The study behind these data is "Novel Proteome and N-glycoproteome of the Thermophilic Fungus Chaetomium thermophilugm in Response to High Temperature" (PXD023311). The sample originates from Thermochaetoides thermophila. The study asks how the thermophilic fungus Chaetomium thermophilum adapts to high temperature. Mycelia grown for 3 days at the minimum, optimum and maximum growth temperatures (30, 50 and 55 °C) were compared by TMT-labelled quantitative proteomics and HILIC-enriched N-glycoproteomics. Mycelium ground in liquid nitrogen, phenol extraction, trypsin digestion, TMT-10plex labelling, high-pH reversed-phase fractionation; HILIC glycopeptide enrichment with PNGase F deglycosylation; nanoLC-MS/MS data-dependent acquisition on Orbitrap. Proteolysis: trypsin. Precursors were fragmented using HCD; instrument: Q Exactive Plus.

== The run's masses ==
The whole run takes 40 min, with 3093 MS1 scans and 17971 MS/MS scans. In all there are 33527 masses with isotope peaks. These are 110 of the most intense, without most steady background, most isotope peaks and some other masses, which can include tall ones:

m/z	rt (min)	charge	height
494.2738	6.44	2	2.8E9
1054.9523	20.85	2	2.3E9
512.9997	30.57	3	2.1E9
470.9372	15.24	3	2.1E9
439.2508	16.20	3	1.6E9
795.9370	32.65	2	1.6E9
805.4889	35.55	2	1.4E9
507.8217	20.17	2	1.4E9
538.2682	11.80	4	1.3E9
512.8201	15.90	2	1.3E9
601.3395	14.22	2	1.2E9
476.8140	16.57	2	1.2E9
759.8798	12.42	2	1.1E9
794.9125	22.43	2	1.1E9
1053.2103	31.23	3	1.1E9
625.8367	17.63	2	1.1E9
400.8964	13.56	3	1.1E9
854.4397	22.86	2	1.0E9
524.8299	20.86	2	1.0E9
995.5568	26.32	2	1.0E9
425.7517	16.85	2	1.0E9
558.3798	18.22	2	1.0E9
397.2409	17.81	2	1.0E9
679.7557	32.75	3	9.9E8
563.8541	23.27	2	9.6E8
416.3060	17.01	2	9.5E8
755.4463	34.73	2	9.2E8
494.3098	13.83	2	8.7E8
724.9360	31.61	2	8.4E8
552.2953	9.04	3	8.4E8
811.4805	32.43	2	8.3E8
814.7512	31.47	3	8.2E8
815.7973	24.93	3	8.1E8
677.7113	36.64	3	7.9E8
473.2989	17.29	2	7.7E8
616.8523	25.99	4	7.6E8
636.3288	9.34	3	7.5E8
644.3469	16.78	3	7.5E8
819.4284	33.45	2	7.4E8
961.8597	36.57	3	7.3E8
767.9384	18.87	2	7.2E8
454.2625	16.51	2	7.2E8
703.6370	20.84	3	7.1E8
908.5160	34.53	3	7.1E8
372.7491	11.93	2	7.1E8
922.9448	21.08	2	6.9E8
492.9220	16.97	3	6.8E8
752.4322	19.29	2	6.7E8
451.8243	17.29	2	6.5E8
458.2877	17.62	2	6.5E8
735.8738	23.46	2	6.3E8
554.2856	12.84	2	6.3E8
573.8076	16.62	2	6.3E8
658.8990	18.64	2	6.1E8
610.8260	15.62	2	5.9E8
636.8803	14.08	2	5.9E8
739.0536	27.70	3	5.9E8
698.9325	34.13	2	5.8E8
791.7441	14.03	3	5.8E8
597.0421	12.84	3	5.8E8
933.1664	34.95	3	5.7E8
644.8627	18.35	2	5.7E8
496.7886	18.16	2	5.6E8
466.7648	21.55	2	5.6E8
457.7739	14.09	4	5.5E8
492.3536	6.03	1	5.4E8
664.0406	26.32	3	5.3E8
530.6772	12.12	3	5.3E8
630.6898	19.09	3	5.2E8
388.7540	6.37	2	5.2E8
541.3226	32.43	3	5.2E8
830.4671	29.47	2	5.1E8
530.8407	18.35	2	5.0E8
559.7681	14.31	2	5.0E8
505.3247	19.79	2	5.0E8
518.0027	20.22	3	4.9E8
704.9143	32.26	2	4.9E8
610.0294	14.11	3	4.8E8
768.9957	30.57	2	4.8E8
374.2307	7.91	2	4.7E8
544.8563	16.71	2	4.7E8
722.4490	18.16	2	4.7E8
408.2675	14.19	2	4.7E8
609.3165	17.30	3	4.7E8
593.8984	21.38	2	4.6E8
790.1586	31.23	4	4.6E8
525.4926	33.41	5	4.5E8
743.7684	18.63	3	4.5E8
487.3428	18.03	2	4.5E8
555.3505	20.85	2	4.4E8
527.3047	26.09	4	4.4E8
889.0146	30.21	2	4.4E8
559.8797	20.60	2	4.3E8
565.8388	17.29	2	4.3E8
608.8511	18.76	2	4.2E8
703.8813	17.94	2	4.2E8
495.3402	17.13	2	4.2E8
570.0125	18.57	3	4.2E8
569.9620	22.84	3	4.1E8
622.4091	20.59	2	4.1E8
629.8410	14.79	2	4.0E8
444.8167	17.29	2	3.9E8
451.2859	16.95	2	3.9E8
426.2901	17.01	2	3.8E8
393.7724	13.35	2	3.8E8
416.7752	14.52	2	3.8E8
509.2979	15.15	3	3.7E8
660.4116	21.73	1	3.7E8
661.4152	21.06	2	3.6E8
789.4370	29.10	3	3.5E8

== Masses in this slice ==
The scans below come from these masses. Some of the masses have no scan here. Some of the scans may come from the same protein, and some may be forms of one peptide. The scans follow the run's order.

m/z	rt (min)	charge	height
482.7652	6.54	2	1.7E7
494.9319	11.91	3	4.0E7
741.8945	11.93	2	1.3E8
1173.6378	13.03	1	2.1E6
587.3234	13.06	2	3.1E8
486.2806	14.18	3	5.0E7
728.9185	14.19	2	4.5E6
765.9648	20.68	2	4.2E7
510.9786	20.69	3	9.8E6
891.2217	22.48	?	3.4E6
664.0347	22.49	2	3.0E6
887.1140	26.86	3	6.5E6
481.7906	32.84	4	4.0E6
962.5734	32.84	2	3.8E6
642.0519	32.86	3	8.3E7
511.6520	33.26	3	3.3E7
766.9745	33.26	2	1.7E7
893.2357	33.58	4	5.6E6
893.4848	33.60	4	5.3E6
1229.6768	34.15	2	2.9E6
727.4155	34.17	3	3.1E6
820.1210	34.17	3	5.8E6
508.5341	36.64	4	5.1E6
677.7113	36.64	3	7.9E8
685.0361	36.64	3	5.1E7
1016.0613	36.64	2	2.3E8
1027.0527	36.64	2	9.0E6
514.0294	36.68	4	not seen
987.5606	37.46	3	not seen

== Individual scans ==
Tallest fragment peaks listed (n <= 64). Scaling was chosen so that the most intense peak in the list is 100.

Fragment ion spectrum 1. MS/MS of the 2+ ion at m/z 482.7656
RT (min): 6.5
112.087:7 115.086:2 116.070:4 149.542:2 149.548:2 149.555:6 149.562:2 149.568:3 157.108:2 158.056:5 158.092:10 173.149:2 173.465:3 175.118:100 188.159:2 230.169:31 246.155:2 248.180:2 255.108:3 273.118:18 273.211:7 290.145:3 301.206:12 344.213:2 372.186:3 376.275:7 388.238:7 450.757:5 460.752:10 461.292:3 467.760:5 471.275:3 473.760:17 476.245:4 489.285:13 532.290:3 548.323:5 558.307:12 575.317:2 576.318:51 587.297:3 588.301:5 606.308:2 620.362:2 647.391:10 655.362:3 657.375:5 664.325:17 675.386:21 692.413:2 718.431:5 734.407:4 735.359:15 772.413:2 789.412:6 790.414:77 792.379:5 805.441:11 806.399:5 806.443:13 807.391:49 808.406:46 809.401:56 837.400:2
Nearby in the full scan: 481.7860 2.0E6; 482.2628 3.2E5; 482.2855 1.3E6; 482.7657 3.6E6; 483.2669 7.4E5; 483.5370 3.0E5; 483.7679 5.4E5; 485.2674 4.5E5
Peaks accounted for:
- immonium R-NH3, 112.087
- y1-H2O+, 157.108
- y1-NH3+, 158.092
- y1+, 175.118
- cleaved tag, 230.169
- y2-NH3+, 273.118
- a1+, 273.211
- y2+, 290.145
- b1+, 301.206
- y3-NH3+, 372.186
- b2+, 388.238
- a3+, 461.292
- b3-H2O+, 471.275
- prec-H2O++, 473.760
- y4+, 476.245
- b3+, 489.285
- a4+, 548.323
- b4-H2O+, 558.307
- b4+, 576.318
- a5+, 647.391
- b5-H2O+, 657.375
- y6+, 664.325
- b5+, 675.386
- b6+, 790.414
Hits:
1. [TMT6plex]-ASTSVDR, high, 99%
Protein: Coatomer subunit delta (CTHT_0026330, G0S6I4, Chaetomium thermophilum)

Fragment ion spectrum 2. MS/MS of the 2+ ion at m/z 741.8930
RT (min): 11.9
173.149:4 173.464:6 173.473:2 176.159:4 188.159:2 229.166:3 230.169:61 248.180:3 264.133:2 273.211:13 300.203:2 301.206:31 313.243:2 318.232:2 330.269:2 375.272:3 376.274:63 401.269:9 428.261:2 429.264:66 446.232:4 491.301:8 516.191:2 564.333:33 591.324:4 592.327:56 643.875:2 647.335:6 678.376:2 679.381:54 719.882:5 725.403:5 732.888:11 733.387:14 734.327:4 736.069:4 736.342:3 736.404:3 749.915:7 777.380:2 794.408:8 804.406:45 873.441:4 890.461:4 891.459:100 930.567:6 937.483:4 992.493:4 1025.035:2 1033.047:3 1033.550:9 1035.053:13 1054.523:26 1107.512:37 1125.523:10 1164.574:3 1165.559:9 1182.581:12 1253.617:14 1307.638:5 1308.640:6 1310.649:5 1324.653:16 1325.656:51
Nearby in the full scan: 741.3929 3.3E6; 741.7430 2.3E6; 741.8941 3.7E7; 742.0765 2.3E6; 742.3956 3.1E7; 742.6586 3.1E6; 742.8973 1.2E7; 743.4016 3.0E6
Peaks accounted for:
- cleaved tag, 230.169
- a1+, 273.211
- b1+, 301.206
- y1+, 376.274
- a2+, 401.269
- b2+, 429.264
- y6++, 446.232
- y2+, 491.301
- internal-PDSTD, 516.191
- a3+, 564.333
- b3+, 592.327
- y4+, 679.381
- prec-H2O++, 732.888
- prec-NH3++, 733.387
- y5-NH3+, 777.380
- y5+, 794.408
- b5+, 804.406
- y6+, 891.459
- b7+, 992.493
- y7+, 1054.523
- b8+, 1107.512
- y8-H2O+, 1164.574
- y8-NH3+, 1165.559
- y8+, 1182.581
Hits:
1. [TMT6plex]-AQYPDSTDK[TMT6plex], high, 99%
Protein: Neutral ceramidase (CTHT_0041230, G0SA72, Chaetomium thermophilum)

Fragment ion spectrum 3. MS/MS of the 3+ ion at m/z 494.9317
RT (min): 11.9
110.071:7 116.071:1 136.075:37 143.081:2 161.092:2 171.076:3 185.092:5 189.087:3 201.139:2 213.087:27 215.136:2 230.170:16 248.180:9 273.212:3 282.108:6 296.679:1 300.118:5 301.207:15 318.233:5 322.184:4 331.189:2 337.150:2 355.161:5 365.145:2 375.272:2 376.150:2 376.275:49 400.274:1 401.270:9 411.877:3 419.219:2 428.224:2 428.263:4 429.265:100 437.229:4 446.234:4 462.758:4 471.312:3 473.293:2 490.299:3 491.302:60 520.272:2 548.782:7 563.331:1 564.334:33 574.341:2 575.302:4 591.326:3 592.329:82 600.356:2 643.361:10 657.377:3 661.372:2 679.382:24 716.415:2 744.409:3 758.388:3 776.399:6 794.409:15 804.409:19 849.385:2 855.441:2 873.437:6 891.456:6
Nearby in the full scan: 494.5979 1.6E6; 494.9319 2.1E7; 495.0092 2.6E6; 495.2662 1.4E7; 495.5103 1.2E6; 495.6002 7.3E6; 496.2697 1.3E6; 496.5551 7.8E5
Same neutral mass as scan 2, in a different charge state and at about the same time. Recurring here: scan 2's b2+, b3+, b5+, y1+, y2+, y4+, y5+ and y6++.
Peaks accounted for:
- immonium Y, 136.075
- internal-ST-CO, 161.092
- internal-ST-H2O, 171.076
- internal-PD-CO, 185.092
- internal-ST, 189.087
- internal-PD, 213.087
- cleaved tag, 230.170
- a1+, 273.212
- internal-PDS-H2O, 282.108
- y3++, 296.679
- internal-PDS, 300.118
- b1+, 301.207
- y4-H2O++, 331.189
- internal-YPD, 376.150
- y1+, 376.275
- a2+, 401.270
- b2+, 429.265
- y6-H2O++, 437.229
- y6++, 446.234
- y2-H2O+, 473.293
- y2+, 491.302
- a3+, 564.334
- y3-H2O+, 574.341
- b3-NH3+, 575.302
- b3+, 592.329
- y4-H2O+, 661.372
- y4+, 679.382
- y5-H2O+, 776.399
- y5+, 794.409
- b5+, 804.409
- b6-H2O+, 873.437
Hits:
1. [TMT6plex]-AQYPDSTDK[TMT6plex], high, 99%
Protein: Neutral ceramidase (CTHT_0041230, G0SA72, Chaetomium thermophilum)

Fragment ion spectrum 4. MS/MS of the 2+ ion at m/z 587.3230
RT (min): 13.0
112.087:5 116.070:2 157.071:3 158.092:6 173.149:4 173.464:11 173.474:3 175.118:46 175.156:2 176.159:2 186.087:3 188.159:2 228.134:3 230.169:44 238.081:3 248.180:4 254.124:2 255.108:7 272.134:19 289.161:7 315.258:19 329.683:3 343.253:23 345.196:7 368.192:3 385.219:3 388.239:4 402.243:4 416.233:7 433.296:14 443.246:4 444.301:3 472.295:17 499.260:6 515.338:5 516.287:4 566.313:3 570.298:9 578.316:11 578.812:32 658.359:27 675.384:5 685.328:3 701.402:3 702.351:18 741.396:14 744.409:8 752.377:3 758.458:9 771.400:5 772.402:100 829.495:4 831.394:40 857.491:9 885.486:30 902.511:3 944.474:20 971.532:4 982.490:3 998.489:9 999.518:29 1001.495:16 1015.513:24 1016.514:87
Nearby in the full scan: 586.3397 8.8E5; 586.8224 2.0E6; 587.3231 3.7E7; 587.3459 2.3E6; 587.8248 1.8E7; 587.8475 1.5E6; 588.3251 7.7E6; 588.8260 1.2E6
Peaks accounted for:
- immonium R-NH3, 112.087
- y1-NH3+, 158.092
- y1+, 175.118
- internal-AN, 186.087
- internal-NI, 228.134
- cleaved tag, 230.169
- y2-NH3+, 272.134
- y2+, 289.161
- a1+, 315.258
- b1+, 343.253
- y3-NH3+, 385.219
- y3+, 402.243
- a2+, 444.301
- b2+, 472.295
- y4-NH3+, 499.260
- y4+, 516.287
- y5-NH3+, 570.298
- prec-H2O++, 578.316
- prec-NH3++, 578.812
- b4+, 658.359
- y6-NH3+, 685.328
- y6+, 702.351
- a5+, 744.409
- b5+, 772.402
- y7+, 831.394
- a6+, 857.491
- b6+, 885.486
- a7+, 971.532
- b7+, 999.518
Hits:
1. [TMT6plex]-IEDANINR, high, 99%
Protein: Neutral ceramidase (CTHT_0041230, G0SA72, Chaetomium thermophilum)

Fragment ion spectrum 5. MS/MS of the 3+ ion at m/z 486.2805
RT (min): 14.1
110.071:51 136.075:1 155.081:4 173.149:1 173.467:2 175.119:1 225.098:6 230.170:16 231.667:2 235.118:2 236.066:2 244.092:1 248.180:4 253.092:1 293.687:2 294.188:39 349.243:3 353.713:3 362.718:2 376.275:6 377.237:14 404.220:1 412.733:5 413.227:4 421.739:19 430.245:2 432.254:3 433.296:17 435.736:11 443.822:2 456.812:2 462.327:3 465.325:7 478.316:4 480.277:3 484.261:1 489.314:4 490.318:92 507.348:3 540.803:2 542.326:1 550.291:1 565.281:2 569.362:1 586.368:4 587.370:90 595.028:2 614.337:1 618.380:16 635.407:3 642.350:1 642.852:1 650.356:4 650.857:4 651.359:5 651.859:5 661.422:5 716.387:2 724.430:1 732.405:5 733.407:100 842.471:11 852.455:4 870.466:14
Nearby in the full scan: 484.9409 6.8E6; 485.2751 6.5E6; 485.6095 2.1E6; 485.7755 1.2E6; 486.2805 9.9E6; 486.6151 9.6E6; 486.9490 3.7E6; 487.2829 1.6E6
Peaks accounted for:
- immonium H, 110.071
- internal-PG, 155.081
- internal-DH-CO, 225.098
- cleaved tag, 230.170
- internal-HP, 235.118
- internal-QD, 244.092
- internal-DH, 253.092
- y4++, 294.188
- a1+, 349.243
- y5++, 362.718
- y1+, 376.275
- b1+, 377.237
- y2+, 433.296
- b5++, 435.736
- a2+, 462.327
- prec-H2O+++, 480.277
- b6++, 484.261
- b2+, 490.318
- y8++, 540.803
- y4-H2O+, 569.362
- y4+, 587.370
- b3+, 618.380
- b4-NH3+, 716.387
- y5+, 724.430
- b4+, 733.407
- a5+, 842.471
- b5-H2O+, 852.455
- b5+, 870.466
Hits:
1. [TMT6plex]-FIQDHPGGK[TMT6plex], high, 99%
Protein: Acyl-CoA desaturase (CTHT_0029500, G0S862, Chaetomium thermophilum)

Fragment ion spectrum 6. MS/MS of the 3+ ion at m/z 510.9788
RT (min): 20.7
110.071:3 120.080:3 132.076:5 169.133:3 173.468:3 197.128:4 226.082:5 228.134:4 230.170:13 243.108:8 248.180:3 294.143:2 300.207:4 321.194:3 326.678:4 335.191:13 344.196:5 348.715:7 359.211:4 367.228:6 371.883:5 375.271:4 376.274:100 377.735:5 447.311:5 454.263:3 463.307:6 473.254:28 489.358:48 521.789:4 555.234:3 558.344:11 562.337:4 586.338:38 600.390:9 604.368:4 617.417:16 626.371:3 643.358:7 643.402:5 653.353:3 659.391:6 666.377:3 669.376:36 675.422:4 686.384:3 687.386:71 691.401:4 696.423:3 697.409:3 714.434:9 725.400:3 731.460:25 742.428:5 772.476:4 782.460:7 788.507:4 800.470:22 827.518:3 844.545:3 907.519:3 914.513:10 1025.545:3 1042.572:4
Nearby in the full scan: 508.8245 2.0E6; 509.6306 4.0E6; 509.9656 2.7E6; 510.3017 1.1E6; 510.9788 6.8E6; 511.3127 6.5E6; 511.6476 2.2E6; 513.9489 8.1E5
Peaks accounted for:
- internal-NL, 228.134
- cleaved tag, 230.170
- internal-NQ, 243.108
- b1+, 359.211
- y1+, 376.274
- b2+, 473.254
- y2+, 489.358
- a3+, 558.344
- b3+, 586.338
- y3-NH3+, 600.390
- y3+, 617.417
- a4+, 659.391
- b4-H2O+, 669.376
- b4+, 687.386
- y4-NH3+, 714.434
- y4+, 731.460
- a5+, 772.476
- b5-H2O+, 782.460
- b5+, 800.470
- y5-NH3+, 827.518
- y5+, 844.545
- b6+, 914.513
- b7-NH3+, 1025.545
- b7+, 1042.572
Hits:
1. [TMT6plex]-ENLTINQIK[TMT6plex], high, 99%
Protein: Coatomer subunit delta (CTHT_0026330, G0S6I4, Chaetomium thermophilum)

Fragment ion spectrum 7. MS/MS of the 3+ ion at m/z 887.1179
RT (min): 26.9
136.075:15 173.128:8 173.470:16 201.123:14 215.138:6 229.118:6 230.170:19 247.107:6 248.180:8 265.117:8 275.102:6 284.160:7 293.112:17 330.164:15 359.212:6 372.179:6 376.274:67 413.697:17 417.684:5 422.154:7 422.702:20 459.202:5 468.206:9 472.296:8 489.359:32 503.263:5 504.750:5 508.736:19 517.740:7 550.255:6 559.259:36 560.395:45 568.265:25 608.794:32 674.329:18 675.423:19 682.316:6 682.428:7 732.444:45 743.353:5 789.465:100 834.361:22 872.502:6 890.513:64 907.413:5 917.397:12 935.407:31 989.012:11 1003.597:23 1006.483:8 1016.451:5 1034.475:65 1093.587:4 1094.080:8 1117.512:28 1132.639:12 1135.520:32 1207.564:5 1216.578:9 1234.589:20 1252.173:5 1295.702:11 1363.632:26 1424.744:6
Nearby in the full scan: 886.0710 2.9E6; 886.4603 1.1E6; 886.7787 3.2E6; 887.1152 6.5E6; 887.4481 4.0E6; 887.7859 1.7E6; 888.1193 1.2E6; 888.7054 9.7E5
Peaks accounted for:
- immonium Y, 136.075
- internal-TV-CO, 173.128
- internal-TV, 201.123
- internal-LT, 215.138
- internal-VE, 229.118
- cleaved tag, 230.170
- internal-EY-CO, 265.117
- internal-EY-H2O, 275.102
- internal-EY, 293.112
- internal-TVE, 330.164
- y1+, 376.274
- internal-EYE, 422.154
- y2+, 489.359
- b3+, 503.263
- y3+, 560.395
- b5+, 674.329
- y4+, 675.423
- y5+, 732.444
- y6+, 789.465
- b6+, 834.361
- y7-H2O+, 872.502
- y7+, 890.513
- a7+, 907.413
- b7-H2O+, 917.397
- b7+, 935.407
- y8+, 1003.597
- a8+, 1006.483
- b8+, 1034.475
- b9-H2O+, 1117.512
- y9+, 1132.639
- b9+, 1135.520
- b10-H2O+, 1216.578
- b10+, 1234.589
- y10+, 1295.702
- b11+, 1363.632
- y11+, 1424.744
Hits:
1. [TMT6plex]-GSEGNC[Carbamidomethyl]TVTVEYELTGGDALK[TMT6plex] at M+1, high, 99%
Protein: Coatomer subunit delta (CTHT_0026330, G0S6I4, Chaetomium thermophilum)

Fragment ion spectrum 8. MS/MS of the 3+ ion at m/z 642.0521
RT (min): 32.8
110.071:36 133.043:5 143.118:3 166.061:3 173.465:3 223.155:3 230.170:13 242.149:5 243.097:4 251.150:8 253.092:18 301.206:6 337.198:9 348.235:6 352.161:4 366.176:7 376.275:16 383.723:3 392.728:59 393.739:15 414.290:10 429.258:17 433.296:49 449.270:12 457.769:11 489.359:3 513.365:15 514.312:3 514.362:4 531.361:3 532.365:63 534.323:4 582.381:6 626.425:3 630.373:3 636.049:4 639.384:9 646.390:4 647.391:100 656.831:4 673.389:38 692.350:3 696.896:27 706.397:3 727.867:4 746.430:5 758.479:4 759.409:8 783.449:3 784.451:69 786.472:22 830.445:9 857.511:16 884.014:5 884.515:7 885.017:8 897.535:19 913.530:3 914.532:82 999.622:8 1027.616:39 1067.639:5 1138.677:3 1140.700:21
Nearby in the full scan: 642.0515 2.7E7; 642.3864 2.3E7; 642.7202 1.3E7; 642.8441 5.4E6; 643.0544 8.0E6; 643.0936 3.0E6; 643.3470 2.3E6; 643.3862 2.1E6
Peaks accounted for:
- immonium H, 110.071
- immonium C(cam), 133.043
- internal-IH-CO, 223.155
- cleaved tag, 230.170
- internal-IAG, 242.149
- internal-IH, 251.150
- internal-HD, 253.092
- b1+, 301.206
- internal-HDV, 352.161
- internal-IHD, 366.176
- y1+, 376.275
- y5-H2O++, 383.723
- y5++, 392.728
- b2+, 414.290
- y2+, 433.296
- y6++, 449.270
- y3+, 532.365
- y8++, 534.323
- prec-H2O+++, 636.049
- b10++, 639.384
- y4+, 647.391
- b4+, 673.389
- b11++, 696.896
- y11++, 706.397
- b12++, 746.430
- a5+, 758.479
- y5+, 784.451
- b5+, 786.472
- b6+, 857.511
- y6+, 897.535
- b7+, 914.532
- a8+, 999.622
- b8+, 1027.616
- y8+, 1067.639
- y9+, 1138.677
- b9+, 1140.700
Hits:
1. [TMT6plex]-ALVC[Carbamidomethyl]IAGIIHDVGK[TMT6plex], high, 99%
Protein: Acyl-CoA desaturase (CTHT_0029500, G0S862, Chaetomium thermophilum)

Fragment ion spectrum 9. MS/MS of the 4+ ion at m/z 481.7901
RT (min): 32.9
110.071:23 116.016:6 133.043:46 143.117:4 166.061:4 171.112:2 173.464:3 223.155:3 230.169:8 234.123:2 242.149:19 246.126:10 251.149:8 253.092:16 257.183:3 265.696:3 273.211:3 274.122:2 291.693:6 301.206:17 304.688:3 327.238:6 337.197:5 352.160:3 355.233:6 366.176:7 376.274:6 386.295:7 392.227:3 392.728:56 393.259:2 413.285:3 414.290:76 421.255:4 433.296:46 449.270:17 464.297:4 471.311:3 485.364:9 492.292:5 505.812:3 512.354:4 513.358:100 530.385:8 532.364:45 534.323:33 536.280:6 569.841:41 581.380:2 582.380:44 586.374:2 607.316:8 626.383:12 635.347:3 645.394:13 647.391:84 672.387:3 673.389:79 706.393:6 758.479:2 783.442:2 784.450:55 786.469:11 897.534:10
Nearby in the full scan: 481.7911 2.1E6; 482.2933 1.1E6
The same neutral mass as scan 8, in a different charge state and at about the same time. Recurring here: that scan's y3+, y4+, y5+, y5++, y6+, y6++, y8++ and y11++.
Peaks accounted for:
- immonium H, 110.071
- immonium C(cam), 133.043
- internal-GI-CO, 143.117
- internal-GI, 171.112
- internal-IH-CO, 223.155
- cleaved tag, 230.169
- internal-IAG, 242.149
- internal-C[Carbamidomethyl]I-CO, 246.126
- internal-IH, 251.149
- internal-HD, 253.092
- a1+, 273.211
- internal-C[Carbamidomethyl]I, 274.122
- b1+, 301.206
- internal-HDV, 352.160
- internal-IAGI, 355.233
- internal-IHD, 366.176
- y1+, 376.274
- a2+, 386.295
- y5++, 392.728
- b2+, 414.290
- internal-GIIH, 421.255
- y2+, 433.296
- y6++, 449.270
- a3+, 485.364
- y7++, 505.812
- b3+, 513.358
- y3+, 532.364
- y8++, 534.323
- y9++, 569.841
- y10++, 626.383
- a4+, 645.394
- y4+, 647.391
- b4+, 673.389
- y11++, 706.393
- a5+, 758.479
- y5+, 784.450
- b5+, 786.469
- y6+, 897.534
Hits:
1. [TMT6plex]-ALVC[Carbamidomethyl]IAGIIHDVGK[TMT6plex], high, 99%
Protein: Acyl-CoA desaturase (CTHT_0029500, G0S862, Chaetomium thermophilum)

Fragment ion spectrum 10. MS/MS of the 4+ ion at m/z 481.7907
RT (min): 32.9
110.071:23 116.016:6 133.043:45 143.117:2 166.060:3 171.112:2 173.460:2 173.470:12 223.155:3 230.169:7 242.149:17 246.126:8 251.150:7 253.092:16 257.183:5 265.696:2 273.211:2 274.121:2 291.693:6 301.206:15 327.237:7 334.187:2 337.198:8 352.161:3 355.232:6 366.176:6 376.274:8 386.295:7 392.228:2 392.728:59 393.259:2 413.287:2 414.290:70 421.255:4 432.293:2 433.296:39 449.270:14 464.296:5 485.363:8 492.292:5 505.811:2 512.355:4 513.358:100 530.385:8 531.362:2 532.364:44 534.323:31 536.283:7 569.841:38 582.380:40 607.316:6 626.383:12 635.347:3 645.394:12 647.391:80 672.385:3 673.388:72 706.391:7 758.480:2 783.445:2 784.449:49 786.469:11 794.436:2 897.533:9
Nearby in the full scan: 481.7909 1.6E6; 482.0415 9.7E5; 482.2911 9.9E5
The same neutral mass as scan 8, in a different charge state and at about the same time. Recurring here: that scan's y3+, y4+, y5+, y5++, y6+, y6++, y8++ and y11++.
Peaks accounted for:
- immonium H, 110.071
- immonium C(cam), 133.043
- internal-GI-CO, 143.117
- internal-GI, 171.112
- internal-IH-CO, 223.155
- cleaved tag, 230.169
- internal-IAG, 242.149
- internal-C[Carbamidomethyl]I-CO, 246.126
- internal-IH, 251.150
- internal-HD, 253.092
- a1+, 273.211
- internal-C[Carbamidomethyl]I, 274.121
- b1+, 301.206
- internal-HDV, 352.161
- internal-IAGI, 355.232
- internal-IHD, 366.176
- y1+, 376.274
- a2+, 386.295
- y5++, 392.728
- b2+, 414.290
- internal-GIIH, 421.255
- y2+, 433.296
- y6++, 449.270
- a3+, 485.363
- y7++, 505.811
- b3+, 513.358
- y3+, 532.364
- y8++, 534.323
- y9++, 569.841
- y10++, 626.383
- a4+, 645.394
- y4+, 647.391
- b4+, 673.388
- y11++, 706.391
- a5+, 758.480
- y5+, 784.449
- b5+, 786.469
- y6+, 897.533
Hits:
1. [TMT6plex]-ALVC[Carbamidomethyl]IAGIIHDVGK[TMT6plex], high, 99%
Protein: Acyl-CoA desaturase (CTHT_0029500, G0S862, Chaetomium thermophilum)

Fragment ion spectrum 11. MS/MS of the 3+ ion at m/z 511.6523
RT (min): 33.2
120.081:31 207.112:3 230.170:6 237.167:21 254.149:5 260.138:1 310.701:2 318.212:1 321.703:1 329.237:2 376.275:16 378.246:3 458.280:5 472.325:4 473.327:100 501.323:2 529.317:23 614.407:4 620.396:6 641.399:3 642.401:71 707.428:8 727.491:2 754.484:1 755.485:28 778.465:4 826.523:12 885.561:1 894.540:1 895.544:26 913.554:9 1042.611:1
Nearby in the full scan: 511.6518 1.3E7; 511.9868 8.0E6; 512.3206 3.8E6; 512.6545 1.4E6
Peaks accounted for:
- immonium F, 120.081
- cleaved tag, 230.170
- y2++, 237.167
- y3++, 310.701
- b1+, 329.237
- y1+, 376.275
- b2+, 458.280
- y2+, 473.327
- a3+, 501.323
- b3+, 529.317
- a4+, 614.407
- y3+, 620.396
- b4+, 642.401
- y4+, 707.428
- a5+, 727.491
- b5+, 755.485
- y5+, 778.465
- b6+, 826.523
- a7+, 885.561
- b7-H2O+, 895.544
- b7+, 913.554
- b8-H2O+, 1042.611
Hits:
1. [TMT6plex]-VEALLASFPK[TMT6plex], high, 99%
Protein: Coatomer subunit delta (CTHT_0026330, G0S6I4, Chaetomium thermophilum)

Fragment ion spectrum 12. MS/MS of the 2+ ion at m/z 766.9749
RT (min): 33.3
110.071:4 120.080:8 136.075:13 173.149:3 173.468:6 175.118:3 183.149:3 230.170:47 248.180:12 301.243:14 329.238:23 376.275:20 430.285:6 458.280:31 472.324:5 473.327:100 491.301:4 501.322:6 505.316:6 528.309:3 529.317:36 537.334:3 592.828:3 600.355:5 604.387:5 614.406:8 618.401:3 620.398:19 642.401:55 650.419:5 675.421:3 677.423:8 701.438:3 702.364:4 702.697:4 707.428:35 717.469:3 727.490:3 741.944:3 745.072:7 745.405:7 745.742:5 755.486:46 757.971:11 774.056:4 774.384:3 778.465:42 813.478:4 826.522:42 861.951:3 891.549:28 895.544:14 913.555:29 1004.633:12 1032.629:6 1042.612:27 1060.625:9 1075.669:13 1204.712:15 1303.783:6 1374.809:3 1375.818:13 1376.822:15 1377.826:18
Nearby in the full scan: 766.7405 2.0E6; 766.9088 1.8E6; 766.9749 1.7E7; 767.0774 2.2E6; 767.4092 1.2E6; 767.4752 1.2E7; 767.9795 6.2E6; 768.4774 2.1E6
The same neutral mass as scan 11, at another charge and at about the same time. Shared peaks include scan 11's b5+, b6+, b7+, y1+, y2+, y3+, y4+ and y5+.
Peaks accounted for:
- immonium F, 120.080
- cleaved tag, 230.170
- a1+, 301.243
- b1+, 329.238
- y1+, 376.275
- a2+, 430.285
- b2+, 458.280
- y2+, 473.327
- a3+, 501.322
- b3+, 529.317
- a4+, 614.406
- y3+, 620.398
- b4+, 642.401
- y4+, 707.428
- a5+, 727.490
- b5+, 755.486
- prec-H2O++, 757.971
- y5+, 778.465
- b6+, 826.522
- y6+, 891.549
- b7-H2O+, 895.544
- b7+, 913.555
- y7+, 1004.633
- a8+, 1032.629
- b8-H2O+, 1042.612
- b8+, 1060.625
- y8+, 1075.669
- y9+, 1204.712
Hits:
1. [TMT6plex]-VEALLASFPK[TMT6plex], high, 99%
Protein: Coatomer subunit delta (CTHT_0026330, G0S6I4, Chaetomium thermophilum)

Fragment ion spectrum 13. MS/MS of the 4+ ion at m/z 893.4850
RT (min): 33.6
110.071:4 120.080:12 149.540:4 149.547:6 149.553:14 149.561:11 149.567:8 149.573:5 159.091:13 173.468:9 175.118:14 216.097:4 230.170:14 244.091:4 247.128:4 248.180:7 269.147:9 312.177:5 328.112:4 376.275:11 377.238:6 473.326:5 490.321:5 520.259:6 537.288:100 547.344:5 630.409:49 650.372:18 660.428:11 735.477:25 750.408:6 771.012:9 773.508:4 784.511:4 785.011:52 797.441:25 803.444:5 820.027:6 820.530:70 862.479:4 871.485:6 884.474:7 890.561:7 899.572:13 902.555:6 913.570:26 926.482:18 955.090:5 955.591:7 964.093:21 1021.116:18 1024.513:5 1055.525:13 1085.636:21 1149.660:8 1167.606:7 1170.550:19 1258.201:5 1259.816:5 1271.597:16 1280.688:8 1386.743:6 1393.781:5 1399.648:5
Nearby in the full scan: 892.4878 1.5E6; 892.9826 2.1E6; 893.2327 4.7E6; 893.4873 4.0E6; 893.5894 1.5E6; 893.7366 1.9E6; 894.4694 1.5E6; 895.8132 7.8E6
Peaks accounted for:
- immonium H, 110.071
- immonium F, 120.080
- immonium W, 159.091
- y1+, 175.118
- internal-TN, 216.097
- cleaved tag, 230.170
- internal-NE, 244.091
- y4++, 269.147
- y2+, 312.177
- b1+, 377.238
- b2+, 490.321
- y4-NH3+, 520.259
- y4+, 537.288
- b3+, 547.344
- b7++, 630.409
- y5+, 650.372
- b4+, 660.428
- b9++, 735.477
- b5+, 773.508
- b10++, 785.011
- y6+, 797.441
- b11++, 820.530
- b6+, 902.555
- b12++, 913.570
- y7+, 926.482
- b13-H2O++, 955.090
- b13-H2O++ iso1, 955.591
- b13++, 964.093
- b14++, 1021.116
- y8+, 1055.525
- b15++, 1085.636
- b16++, 1149.660
- y9+, 1170.550
- b7+, 1259.816
- y10+, 1271.597
- b20++, 1386.743
- y11+, 1399.648
Hits:
1. [TMT6plex]-FIGIIEK[TMT6plex]PLVAWTNEQTDEEFIPQHR at M+2, high, 99%
Protein: polynucleotide adenylyltransferase (CTHT_0029400, G0S852, Chaetomium thermophilum)

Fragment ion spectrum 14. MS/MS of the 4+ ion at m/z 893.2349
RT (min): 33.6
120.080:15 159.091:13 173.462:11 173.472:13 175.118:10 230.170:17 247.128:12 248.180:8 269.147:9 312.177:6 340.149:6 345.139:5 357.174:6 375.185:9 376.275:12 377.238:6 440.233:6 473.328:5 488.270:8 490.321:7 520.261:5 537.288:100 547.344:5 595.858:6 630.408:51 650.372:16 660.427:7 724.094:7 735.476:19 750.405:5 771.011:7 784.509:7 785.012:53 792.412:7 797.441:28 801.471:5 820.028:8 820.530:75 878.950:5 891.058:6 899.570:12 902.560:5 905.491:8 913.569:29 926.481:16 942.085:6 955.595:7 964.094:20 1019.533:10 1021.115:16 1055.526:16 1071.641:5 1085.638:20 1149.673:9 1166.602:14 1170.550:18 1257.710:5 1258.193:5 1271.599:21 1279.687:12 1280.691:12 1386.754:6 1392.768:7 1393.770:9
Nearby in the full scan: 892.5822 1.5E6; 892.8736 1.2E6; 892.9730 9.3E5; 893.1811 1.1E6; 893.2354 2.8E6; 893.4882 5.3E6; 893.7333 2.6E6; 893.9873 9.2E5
Peaks accounted for:
- immonium F, 120.080
- immonium W, 159.091
- y1+, 175.118
- cleaved tag, 230.170
- y4++, 269.147
- y2+, 312.177
- internal-TNE, 345.139
- b1+, 377.238
- y3+, 440.233
- b2+, 490.321
- y4-NH3+, 520.261
- y4+, 537.288
- b3+, 547.344
- b7++, 630.408
- y5+, 650.372
- b4+, 660.427
- b9++, 735.476
- b10++, 785.012
- y6+, 797.441
- b11++, 820.530
- b6+, 902.560
- b12++, 913.569
- y7+, 926.481
- b13++, 964.094
- b14++, 1021.115
- y8+, 1055.526
- b15++, 1085.638
- b16++, 1149.673
- y9+, 1170.550
- b18++, 1257.710
- y10+, 1271.599
- b20++, 1386.754
Hits:
1. [TMT6plex]-FIGIIEK[TMT6plex]PLVAWTNEQTDEEFIPQHR at M+1, high, 99%
Protein: polynucleotide adenylyltransferase (CTHT_0029400, G0S852, Chaetomium thermophilum)

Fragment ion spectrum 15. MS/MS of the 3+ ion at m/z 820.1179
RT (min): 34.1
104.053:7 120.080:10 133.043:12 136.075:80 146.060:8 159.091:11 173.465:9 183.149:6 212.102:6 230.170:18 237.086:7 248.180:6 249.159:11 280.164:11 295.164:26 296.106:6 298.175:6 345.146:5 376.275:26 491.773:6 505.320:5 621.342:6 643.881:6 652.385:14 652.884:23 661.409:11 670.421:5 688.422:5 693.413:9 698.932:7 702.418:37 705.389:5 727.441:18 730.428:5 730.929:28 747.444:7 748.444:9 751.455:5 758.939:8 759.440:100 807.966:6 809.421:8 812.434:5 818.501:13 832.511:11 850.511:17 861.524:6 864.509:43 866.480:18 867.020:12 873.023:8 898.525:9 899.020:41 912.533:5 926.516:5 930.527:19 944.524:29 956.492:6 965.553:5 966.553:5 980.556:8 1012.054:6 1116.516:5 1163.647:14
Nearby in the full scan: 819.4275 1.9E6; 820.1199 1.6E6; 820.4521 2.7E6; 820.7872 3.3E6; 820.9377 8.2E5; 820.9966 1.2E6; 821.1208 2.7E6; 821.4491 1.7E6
Peaks accounted for:
- immonium M, 104.053
- immonium C(cam), 133.043
- immonium Y, 136.075
- internal-GGP, 212.102
- cleaved tag, 230.170
- y2+, 295.164
- b7-H2O++, 643.881
- b7++, 652.884
- b8-H2O++, 693.413
- b8++, 702.418
- b9++, 730.929
- b10++, 759.440
- b11++, 807.966
- b12++, 864.509
- b13++, 944.524
Hits:
1. [TMT6plex]-IK[TMT6plex]ELM[Oxidation]NTVGGPLC[Carbamidomethyl]YIYI, high, 99%
Protein: Tyrosinase copper-binding domain-containing protein (CTHT_0018720, G0S2W4, Chaetomium thermophilum)

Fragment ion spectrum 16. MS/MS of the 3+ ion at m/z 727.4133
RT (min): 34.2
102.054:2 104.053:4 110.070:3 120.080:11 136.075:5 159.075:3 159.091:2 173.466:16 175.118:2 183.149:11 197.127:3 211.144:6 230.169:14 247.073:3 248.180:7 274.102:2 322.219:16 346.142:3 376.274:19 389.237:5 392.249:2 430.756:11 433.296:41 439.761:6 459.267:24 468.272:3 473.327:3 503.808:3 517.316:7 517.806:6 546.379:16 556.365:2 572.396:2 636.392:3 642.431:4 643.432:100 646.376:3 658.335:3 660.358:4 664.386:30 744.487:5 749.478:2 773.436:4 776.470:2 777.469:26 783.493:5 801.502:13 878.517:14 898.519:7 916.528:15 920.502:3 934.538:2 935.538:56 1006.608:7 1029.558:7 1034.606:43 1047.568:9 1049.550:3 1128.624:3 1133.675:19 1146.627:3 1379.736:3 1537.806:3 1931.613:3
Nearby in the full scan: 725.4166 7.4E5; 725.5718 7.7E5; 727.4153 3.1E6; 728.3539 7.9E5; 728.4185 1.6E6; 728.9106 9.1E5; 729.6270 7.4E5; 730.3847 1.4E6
Peaks accounted for:
- immonium M, 104.053
- immonium F, 120.080
- internal-TG, 159.075
- internal-PI-CO, 183.149
- internal-PI, 211.144
- cleaved tag, 230.169
- internal-MD, 247.073
- internal-DGT, 274.102
- y4++, 322.219
- internal-VMD, 346.142
- y1+, 376.274
- y6-H2O++, 392.249
- y2+, 433.296
- b3+, 517.316
- y3+, 546.379
- a4+, 636.392
- y4+, 643.432
- b4-H2O+, 646.376
- b4+, 664.386
- a5+, 749.478
- b5+, 777.469
- y6-H2O+, 783.493
- y6+, 801.502
- b6+, 878.517
- y7-H2O+, 898.519
- y7+, 916.528
- b7+, 935.538
- a8+, 1006.608
- y8-H2O+, 1029.558
- b8+, 1034.606
- y8+, 1047.568
- y9-H2O+, 1128.624
- b9+, 1133.675
- y9+, 1146.627
- b11+, 1379.736
- b13+, 1537.806
Hits:
1. [TMT6plex]-SLSFITGVVMDGTPIGK[TMT6plex], high, 99%
Protein: Neutral ceramidase (CTHT_0041230, G0SA72, Chaetomium thermophilum)

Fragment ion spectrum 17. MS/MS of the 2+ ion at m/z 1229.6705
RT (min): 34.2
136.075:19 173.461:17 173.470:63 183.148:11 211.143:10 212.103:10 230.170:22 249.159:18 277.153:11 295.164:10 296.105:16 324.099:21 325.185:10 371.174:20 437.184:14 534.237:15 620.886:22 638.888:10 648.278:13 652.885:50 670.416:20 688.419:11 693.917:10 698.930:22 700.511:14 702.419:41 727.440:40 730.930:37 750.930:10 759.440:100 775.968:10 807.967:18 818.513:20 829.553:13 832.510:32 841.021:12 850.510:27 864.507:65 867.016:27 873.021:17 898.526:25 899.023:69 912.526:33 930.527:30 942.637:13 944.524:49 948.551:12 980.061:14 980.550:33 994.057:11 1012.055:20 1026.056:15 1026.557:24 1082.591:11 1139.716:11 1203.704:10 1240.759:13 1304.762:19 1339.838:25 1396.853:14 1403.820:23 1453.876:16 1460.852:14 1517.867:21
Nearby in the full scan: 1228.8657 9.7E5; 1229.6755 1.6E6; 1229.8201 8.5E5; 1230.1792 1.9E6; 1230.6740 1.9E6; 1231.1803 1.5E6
Same neutral mass as scan 15, in a different charge state and at about the same time. Shared peaks include scan 15's b8++, b9++, b10++, b11++, b12++, b13++ and y2+.
Peaks accounted for:
- immonium Y, 136.075
- internal-GGP, 212.103
- cleaved tag, 230.170
- y2-H2O+, 277.153
- y2+, 295.164
- internal-GGPL, 325.185
- internal-PLC[Carbamidomethyl], 371.174
- internal-LC[Carbamidomethyl]Y, 437.184
- internal-PLC[Carbamidomethyl]Y, 534.237
- b2+, 700.511
- b8++, 702.419
- b9++, 730.930
- b10-NH3++, 750.930
- b10++, 759.440
- b11++, 807.967
- b3+, 829.553
- b12++, 864.507
- b4+, 942.637
- b13++, 944.524
- b14++, 1026.056
- b14++ iso1, 1026.557
- b15++, 1082.591
- b6-CH4SO+, 1139.716
- b6+, 1203.704
- b7-CH4SO+, 1240.759
- b7+, 1304.762
- b8-CH4SO+, 1339.838
- b9-CH4SO+, 1396.853
- b8+, 1403.820
- b10-CH4SO+, 1453.876
- b9+, 1460.852
- b10+, 1517.867
Hits:
1. [TMT6plex]-IK[TMT6plex]ELM[Oxidation]NTVGGPLC[Carbamidomethyl]YIYI, high, 99%
Protein: Tyrosinase copper-binding domain-containing protein (CTHT_0018720, G0S2W4, Chaetomium thermophilum)

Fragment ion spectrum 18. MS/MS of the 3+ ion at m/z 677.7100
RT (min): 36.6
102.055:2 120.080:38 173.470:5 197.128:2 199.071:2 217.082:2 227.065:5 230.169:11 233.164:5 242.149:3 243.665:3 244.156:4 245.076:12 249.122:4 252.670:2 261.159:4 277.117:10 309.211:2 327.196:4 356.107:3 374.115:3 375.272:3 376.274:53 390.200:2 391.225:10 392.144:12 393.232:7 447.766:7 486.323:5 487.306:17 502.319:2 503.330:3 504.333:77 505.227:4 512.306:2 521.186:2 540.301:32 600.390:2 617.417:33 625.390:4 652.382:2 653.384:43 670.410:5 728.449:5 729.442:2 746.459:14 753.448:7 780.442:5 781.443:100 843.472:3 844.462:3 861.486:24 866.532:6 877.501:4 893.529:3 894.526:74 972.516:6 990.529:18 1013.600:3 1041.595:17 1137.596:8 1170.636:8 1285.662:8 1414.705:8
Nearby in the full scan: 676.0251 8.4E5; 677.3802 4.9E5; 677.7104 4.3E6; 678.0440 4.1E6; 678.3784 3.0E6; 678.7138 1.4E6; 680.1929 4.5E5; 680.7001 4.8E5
Peaks accounted for:
- immonium E, 102.055
- immonium F, 120.080
- internal-ED-CO, 217.082
- internal-ED-H2O, 227.065
- cleaved tag, 230.169
- internal-FI-CO, 233.164
- internal-IQ, 242.149
- y2-NH3++, 244.156
- internal-ED, 245.076
- internal-FE-CO, 249.122
- y2++, 252.670
- internal-FI, 261.159
- internal-FE, 277.117
- y3++, 309.211
- y1+, 376.274
- internal-LFE, 390.200
- internal-FED, 392.144
- b1+, 393.232
- y2-H2O+, 486.323
- y2-NH3+, 487.306
- y2+, 504.333
- internal-LFED, 505.227
- a2+, 512.306
- internal-FEDE, 521.186
- b2+, 540.301
- y3-NH3+, 600.390
- y3+, 617.417
- a3+, 625.390
- b3+, 653.384
- y4-H2O+, 728.449
- y4+, 746.459
- a4+, 753.448
- b4+, 781.443
- y5-H2O+, 843.472
- y5-NH3+, 844.462
- y5+, 861.486
- a5+, 866.532
- b5-NH3+, 877.501
- b5+, 894.526
- y6-H2O+, 972.516
- y6+, 990.529
- a6+, 1013.600
- b6+, 1041.595
- y7+, 1137.596
- b7+, 1170.636
- b8+, 1285.662
- b9+, 1414.705
Hits:
1. [TMT6plex]-YFIQLFEDELQK[TMT6plex], high, 99%
Protein: Tyrosinase copper-binding domain-containing protein (CTHT_0018720, G0S2W4, Chaetomium thermophilum)

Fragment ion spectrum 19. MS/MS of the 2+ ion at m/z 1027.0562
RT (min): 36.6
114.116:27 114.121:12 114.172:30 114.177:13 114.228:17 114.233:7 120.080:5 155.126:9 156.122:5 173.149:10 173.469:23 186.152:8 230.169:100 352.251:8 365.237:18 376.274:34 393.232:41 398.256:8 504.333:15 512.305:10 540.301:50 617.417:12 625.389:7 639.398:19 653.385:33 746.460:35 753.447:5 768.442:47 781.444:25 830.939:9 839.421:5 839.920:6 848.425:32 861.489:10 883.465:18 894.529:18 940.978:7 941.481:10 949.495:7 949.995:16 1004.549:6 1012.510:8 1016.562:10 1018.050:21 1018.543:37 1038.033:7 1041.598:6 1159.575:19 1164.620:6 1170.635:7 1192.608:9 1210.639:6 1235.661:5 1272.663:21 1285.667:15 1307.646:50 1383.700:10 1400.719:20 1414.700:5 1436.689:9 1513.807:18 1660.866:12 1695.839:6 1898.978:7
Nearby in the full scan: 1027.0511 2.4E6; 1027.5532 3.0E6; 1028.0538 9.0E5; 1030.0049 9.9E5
Compared with scan 18, the neutral mass is about 21.99 Da heavier. The peaks in common include that scan's b4+, b5+, b6+, b7+, y1+, y2+, y3+ and y4+. Moved by the same mass: scan 18's b8+ to 1307.646, b9+ to 1436.689, y5+ to 883.465, y6+ to 1012.510, y7+ to 1159.575.
Peaks accounted for:
- immonium F, 120.080
- cleaved tag, 230.169
- a1+, 365.237
- y1+, 376.274
- b1+, 393.232
- y2+, 504.333
- a2+, 512.305
- b2+, 540.301
- y3+, 617.417
- a3+, 625.389
- b3+, 653.385
- y4+, 746.460
- a4+, 753.447
- b4+, 781.444
- y11++, 830.939
- y5+, 883.465
- b5+, 894.529
- y6+, 1012.510
- prec-H2O++, 1018.050
- prec-NH3++, 1018.543
- b6+, 1041.598
- y7+, 1159.575
- b7+, 1170.635
- y8+, 1272.663
- b8+, 1307.646
- y9-NH3+, 1383.700
- y9+, 1400.719
- b9+, 1436.689
- y10+, 1513.807
- y11+, 1660.866
Hits:
1. [TMT6plex]-YFIQLFEDELQK[TMT6plex], carrying a sodium ion in place of a proton (+21.982 Da) at an undetermined site, fairly high, 90%
Protein: Tyrosinase copper-binding domain-containing protein (CTHT_0018720, G0S2W4, Chaetomium thermophilum)

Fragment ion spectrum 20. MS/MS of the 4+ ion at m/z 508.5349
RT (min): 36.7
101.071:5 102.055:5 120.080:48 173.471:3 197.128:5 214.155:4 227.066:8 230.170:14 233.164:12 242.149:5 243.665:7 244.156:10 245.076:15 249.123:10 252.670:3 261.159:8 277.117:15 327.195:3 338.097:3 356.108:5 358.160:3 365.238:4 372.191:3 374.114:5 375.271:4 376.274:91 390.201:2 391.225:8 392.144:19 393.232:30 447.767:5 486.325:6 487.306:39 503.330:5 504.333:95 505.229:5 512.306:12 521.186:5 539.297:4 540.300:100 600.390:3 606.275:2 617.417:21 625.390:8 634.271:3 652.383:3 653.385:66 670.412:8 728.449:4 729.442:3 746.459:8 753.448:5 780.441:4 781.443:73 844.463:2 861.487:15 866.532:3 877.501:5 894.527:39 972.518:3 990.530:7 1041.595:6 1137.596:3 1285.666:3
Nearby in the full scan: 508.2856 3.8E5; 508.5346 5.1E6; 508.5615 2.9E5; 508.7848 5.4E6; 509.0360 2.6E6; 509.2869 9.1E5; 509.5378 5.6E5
Same neutral mass as scan 18, in a different charge state and at about the same time. The peaks in common include that scan's y1+, y2+, y2++, y3+, y4+, y5+, y6+ and y7+.
Peaks accounted for:
- immonium Q, 101.071
- immonium E, 102.055
- immonium F, 120.080
- internal-IQ-CO, 214.155
- internal-ED-H2O, 227.066
- cleaved tag, 230.170
- internal-FI-CO, 233.164
- internal-IQ, 242.149
- y2-NH3++, 244.156
- internal-ED, 245.076
- internal-FE-CO, 249.123
- y2++, 252.670
- internal-FI, 261.159
- internal-FE, 277.117
- internal-DEL, 358.160
- a1+, 365.238
- internal-LFE-H2O, 372.191
- y1+, 376.274
- internal-LFE, 390.201
- internal-FED, 392.144
- b1+, 393.232
- y2-H2O+, 486.325
- y2-NH3+, 487.306
- y2+, 504.333
- internal-LFED, 505.229
- a2+, 512.306
- internal-FEDE, 521.186
- b2+, 540.300
- y3-NH3+, 600.390
- y3+, 617.417
- a3+, 625.390
- b3+, 653.385
- y4-H2O+, 728.449
- y4+, 746.459
- a4+, 753.448
- b4+, 781.443
- y5-NH3+, 844.463
- y5+, 861.487
- a5+, 866.532
- b5-NH3+, 877.501
- b5+, 894.527
- y6-H2O+, 972.518
- y6+, 990.530
- b6+, 1041.595
- y7+, 1137.596
- b8+, 1285.666
Hits:
1. [TMT6plex]-YFIQLFEDELQK[TMT6plex], high, 99%
Protein: Tyrosinase copper-binding domain-containing protein (CTHT_0018720, G0S2W4, Chaetomium thermophilum)

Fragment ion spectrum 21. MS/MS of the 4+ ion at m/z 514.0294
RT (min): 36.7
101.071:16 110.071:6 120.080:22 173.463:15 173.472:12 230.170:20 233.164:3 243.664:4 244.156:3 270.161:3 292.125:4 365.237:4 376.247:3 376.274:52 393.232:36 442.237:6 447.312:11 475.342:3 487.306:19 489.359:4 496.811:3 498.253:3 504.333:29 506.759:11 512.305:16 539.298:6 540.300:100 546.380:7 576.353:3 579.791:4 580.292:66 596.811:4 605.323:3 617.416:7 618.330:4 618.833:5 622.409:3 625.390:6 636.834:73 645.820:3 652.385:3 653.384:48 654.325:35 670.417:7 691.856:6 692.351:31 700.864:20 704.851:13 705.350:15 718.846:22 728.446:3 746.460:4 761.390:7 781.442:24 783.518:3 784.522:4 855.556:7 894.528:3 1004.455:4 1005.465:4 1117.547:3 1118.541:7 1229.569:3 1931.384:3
The same neutral mass as scan 19, at another charge and at about the same time. Recurring here: that scan's b2+, b3+, b4+, b5+, y1+, y2+, y3+ and y4+.
Peaks accounted for:
- immonium Q, 101.071
- immonium F, 120.080
- cleaved tag, 230.170
- y2-NH3++, 244.156
- a1+, 365.237
- y1+, 376.274
- b1+, 393.232
- y5++, 442.237
- y2-NH3+, 487.306
- y2+, 504.333
- y6++, 506.759
- a2+, 512.305
- b2+, 540.300
- y7++, 580.292
- y3+, 617.416
- a3+, 625.390
- y8++, 636.834
- b3+, 653.384
- y9-H2O++, 691.856
- y9-NH3++, 692.351
- y9++, 700.864
- y4-H2O+, 728.446
- y4+, 746.460
- b4+, 781.442
- b5+, 894.528
Hits:
1. [TMT6plex]-YFIQLFEDELQK[TMT6plex] with a sodium ion in place of a proton (+21.982 Da); the site is not settled, fairly high, 90%
Protein: Tyrosinase copper-binding domain-containing protein (CTHT_0018720, G0S2W4, Chaetomium thermophilum)

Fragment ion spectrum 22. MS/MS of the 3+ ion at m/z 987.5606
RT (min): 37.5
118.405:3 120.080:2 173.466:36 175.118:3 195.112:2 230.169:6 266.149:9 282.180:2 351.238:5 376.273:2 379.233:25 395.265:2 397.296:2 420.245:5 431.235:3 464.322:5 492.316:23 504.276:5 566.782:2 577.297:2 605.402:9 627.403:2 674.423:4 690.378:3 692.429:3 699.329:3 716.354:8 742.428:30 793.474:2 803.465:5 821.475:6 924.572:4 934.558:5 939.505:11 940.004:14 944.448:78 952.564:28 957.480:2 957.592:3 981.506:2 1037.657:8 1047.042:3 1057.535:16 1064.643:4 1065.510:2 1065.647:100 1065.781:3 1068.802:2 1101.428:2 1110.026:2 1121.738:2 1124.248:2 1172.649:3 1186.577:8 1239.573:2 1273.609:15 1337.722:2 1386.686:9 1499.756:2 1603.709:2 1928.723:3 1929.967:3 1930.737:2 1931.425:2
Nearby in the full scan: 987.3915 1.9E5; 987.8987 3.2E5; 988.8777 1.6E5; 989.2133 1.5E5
Peaks accounted for: none
Hits: unidentified

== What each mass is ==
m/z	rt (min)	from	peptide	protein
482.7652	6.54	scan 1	[TMT6plex]-ASTSVDR	Coatomer subunit delta (G0S6I4)
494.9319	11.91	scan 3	[TMT6plex]-AQYPDSTDK[TMT6plex]	Neutral ceramidase (G0SA72)
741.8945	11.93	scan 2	[TMT6plex]-AQYPDSTDK[TMT6plex]	Neutral ceramidase (G0SA72)
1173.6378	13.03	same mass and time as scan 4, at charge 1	[TMT6plex]-IEDANINR	Neutral ceramidase (G0SA72)
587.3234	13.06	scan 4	[TMT6plex]-IEDANINR	Neutral ceramidase (G0SA72)
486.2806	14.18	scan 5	[TMT6plex]-FIQDHPGGK[TMT6plex]	Acyl-CoA desaturase (G0S862)
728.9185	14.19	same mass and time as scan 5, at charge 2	[TMT6plex]-FIQDHPGGK[TMT6plex]	Acyl-CoA desaturase (G0S862)
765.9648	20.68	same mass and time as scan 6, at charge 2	[TMT6plex]-ENLTINQIK[TMT6plex]	Coatomer subunit delta (G0S6I4)
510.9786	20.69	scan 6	[TMT6plex]-ENLTINQIK[TMT6plex]	Coatomer subunit delta (G0S6I4)
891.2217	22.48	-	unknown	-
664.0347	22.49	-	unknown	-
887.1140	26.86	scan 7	[TMT6plex]-GSEGNC[Carbamidomethyl]TVTVEYELTGGDALK[TMT6plex] at M+1	Coatomer subunit delta (G0S6I4)
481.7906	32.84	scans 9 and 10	[TMT6plex]-ALVC[Carbamidomethyl]IAGIIHDVGK[TMT6plex]	Acyl-CoA desaturase (G0S862)
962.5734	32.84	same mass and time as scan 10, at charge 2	[TMT6plex]-ALVC[Carbamidomethyl]IAGIIHDVGK[TMT6plex]	Acyl-CoA desaturase (G0S862)
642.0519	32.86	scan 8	[TMT6plex]-ALVC[Carbamidomethyl]IAGIIHDVGK[TMT6plex]	Acyl-CoA desaturase (G0S862)
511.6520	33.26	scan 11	[TMT6plex]-VEALLASFPK[TMT6plex]	Coatomer subunit delta (G0S6I4)
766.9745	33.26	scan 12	[TMT6plex]-VEALLASFPK[TMT6plex]	Coatomer subunit delta (G0S6I4)
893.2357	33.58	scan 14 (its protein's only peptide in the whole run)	[TMT6plex]-FIGIIEK[TMT6plex]PLVAWTNEQTDEEFIPQHR at M+1	polynucleotide adenylyltransferase (G0S852) (rests on one peptide)
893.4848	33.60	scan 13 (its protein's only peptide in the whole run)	[TMT6plex]-FIGIIEK[TMT6plex]PLVAWTNEQTDEEFIPQHR at M+2	polynucleotide adenylyltransferase (G0S852) (rests on one peptide)
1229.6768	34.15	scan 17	[TMT6plex]-IK[TMT6plex]ELM[Oxidation]NTVGGPLC[Carbamidomethyl]YIYI	Tyrosinase copper-binding domain-containing protein (G0S2W4)
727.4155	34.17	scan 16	[TMT6plex]-SLSFITGVVMDGTPIGK[TMT6plex]	Neutral ceramidase (G0SA72)
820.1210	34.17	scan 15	[TMT6plex]-IK[TMT6plex]ELM[Oxidation]NTVGGPLC[Carbamidomethyl]YIYI	Tyrosinase copper-binding domain-containing protein (G0S2W4)
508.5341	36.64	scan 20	[TMT6plex]-YFIQLFEDELQK[TMT6plex]	Tyrosinase copper-binding domain-containing protein (G0S2W4)
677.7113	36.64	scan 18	[TMT6plex]-YFIQLFEDELQK[TMT6plex]	Tyrosinase copper-binding domain-containing protein (G0S2W4)
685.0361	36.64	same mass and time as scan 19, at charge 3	[TMT6plex]-YFIQLFEDELQK[TMT6plex] with a sodium ion in place of a proton (+21.982 Da); the site is not settled	Tyrosinase copper-binding domain-containing protein (G0S2W4)
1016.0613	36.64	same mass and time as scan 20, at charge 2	[TMT6plex]-YFIQLFEDELQK[TMT6plex]	Tyrosinase copper-binding domain-containing protein (G0S2W4)
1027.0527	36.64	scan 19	[TMT6plex]-YFIQLFEDELQK[TMT6plex] + a sodium ion in place of a proton (+21.982 Da) (site open)	Tyrosinase copper-binding domain-containing protein (G0S2W4)
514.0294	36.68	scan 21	[TMT6plex]-YFIQLFEDELQK[TMT6plex] plus a sodium ion in place of a proton (+21.982 Da), site not determined	Tyrosinase copper-binding domain-containing protein (G0S2W4)
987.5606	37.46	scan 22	unknown	-

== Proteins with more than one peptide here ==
- Scans 1, 6, 7, 11 and 12: 4 peptides of Coatomer subunit delta (CTHT_0026330, G0S6I4, Chaetomium thermophilum). These scans cover residues 29-38, 123-131, 267-273 and 390-410 of its 513 residues.
- Scans 2, 3, 4 and 16: 3 peptides of Neutral ceramidase (CTHT_0041230, G0SA72, Chaetomium thermophilum). These scans cover residues 212-219, 233-241 and 613-629 of its 751 residues.
- Scans 5, 8, 9 and 10: 2 peptides of Acyl-CoA desaturase (CTHT_0029500, G0S862, Chaetomium thermophilum). These scans cover residues 369-391 of its 479 residues.
- Scans 15, 17, 18, 19, 20 and 21: 2 peptides of Tyrosinase copper-binding domain-containing protein (CTHT_0018720, G0S2W4, Chaetomium thermophilum). These scans cover residues 129-140 and 366-382 of its 382 residues.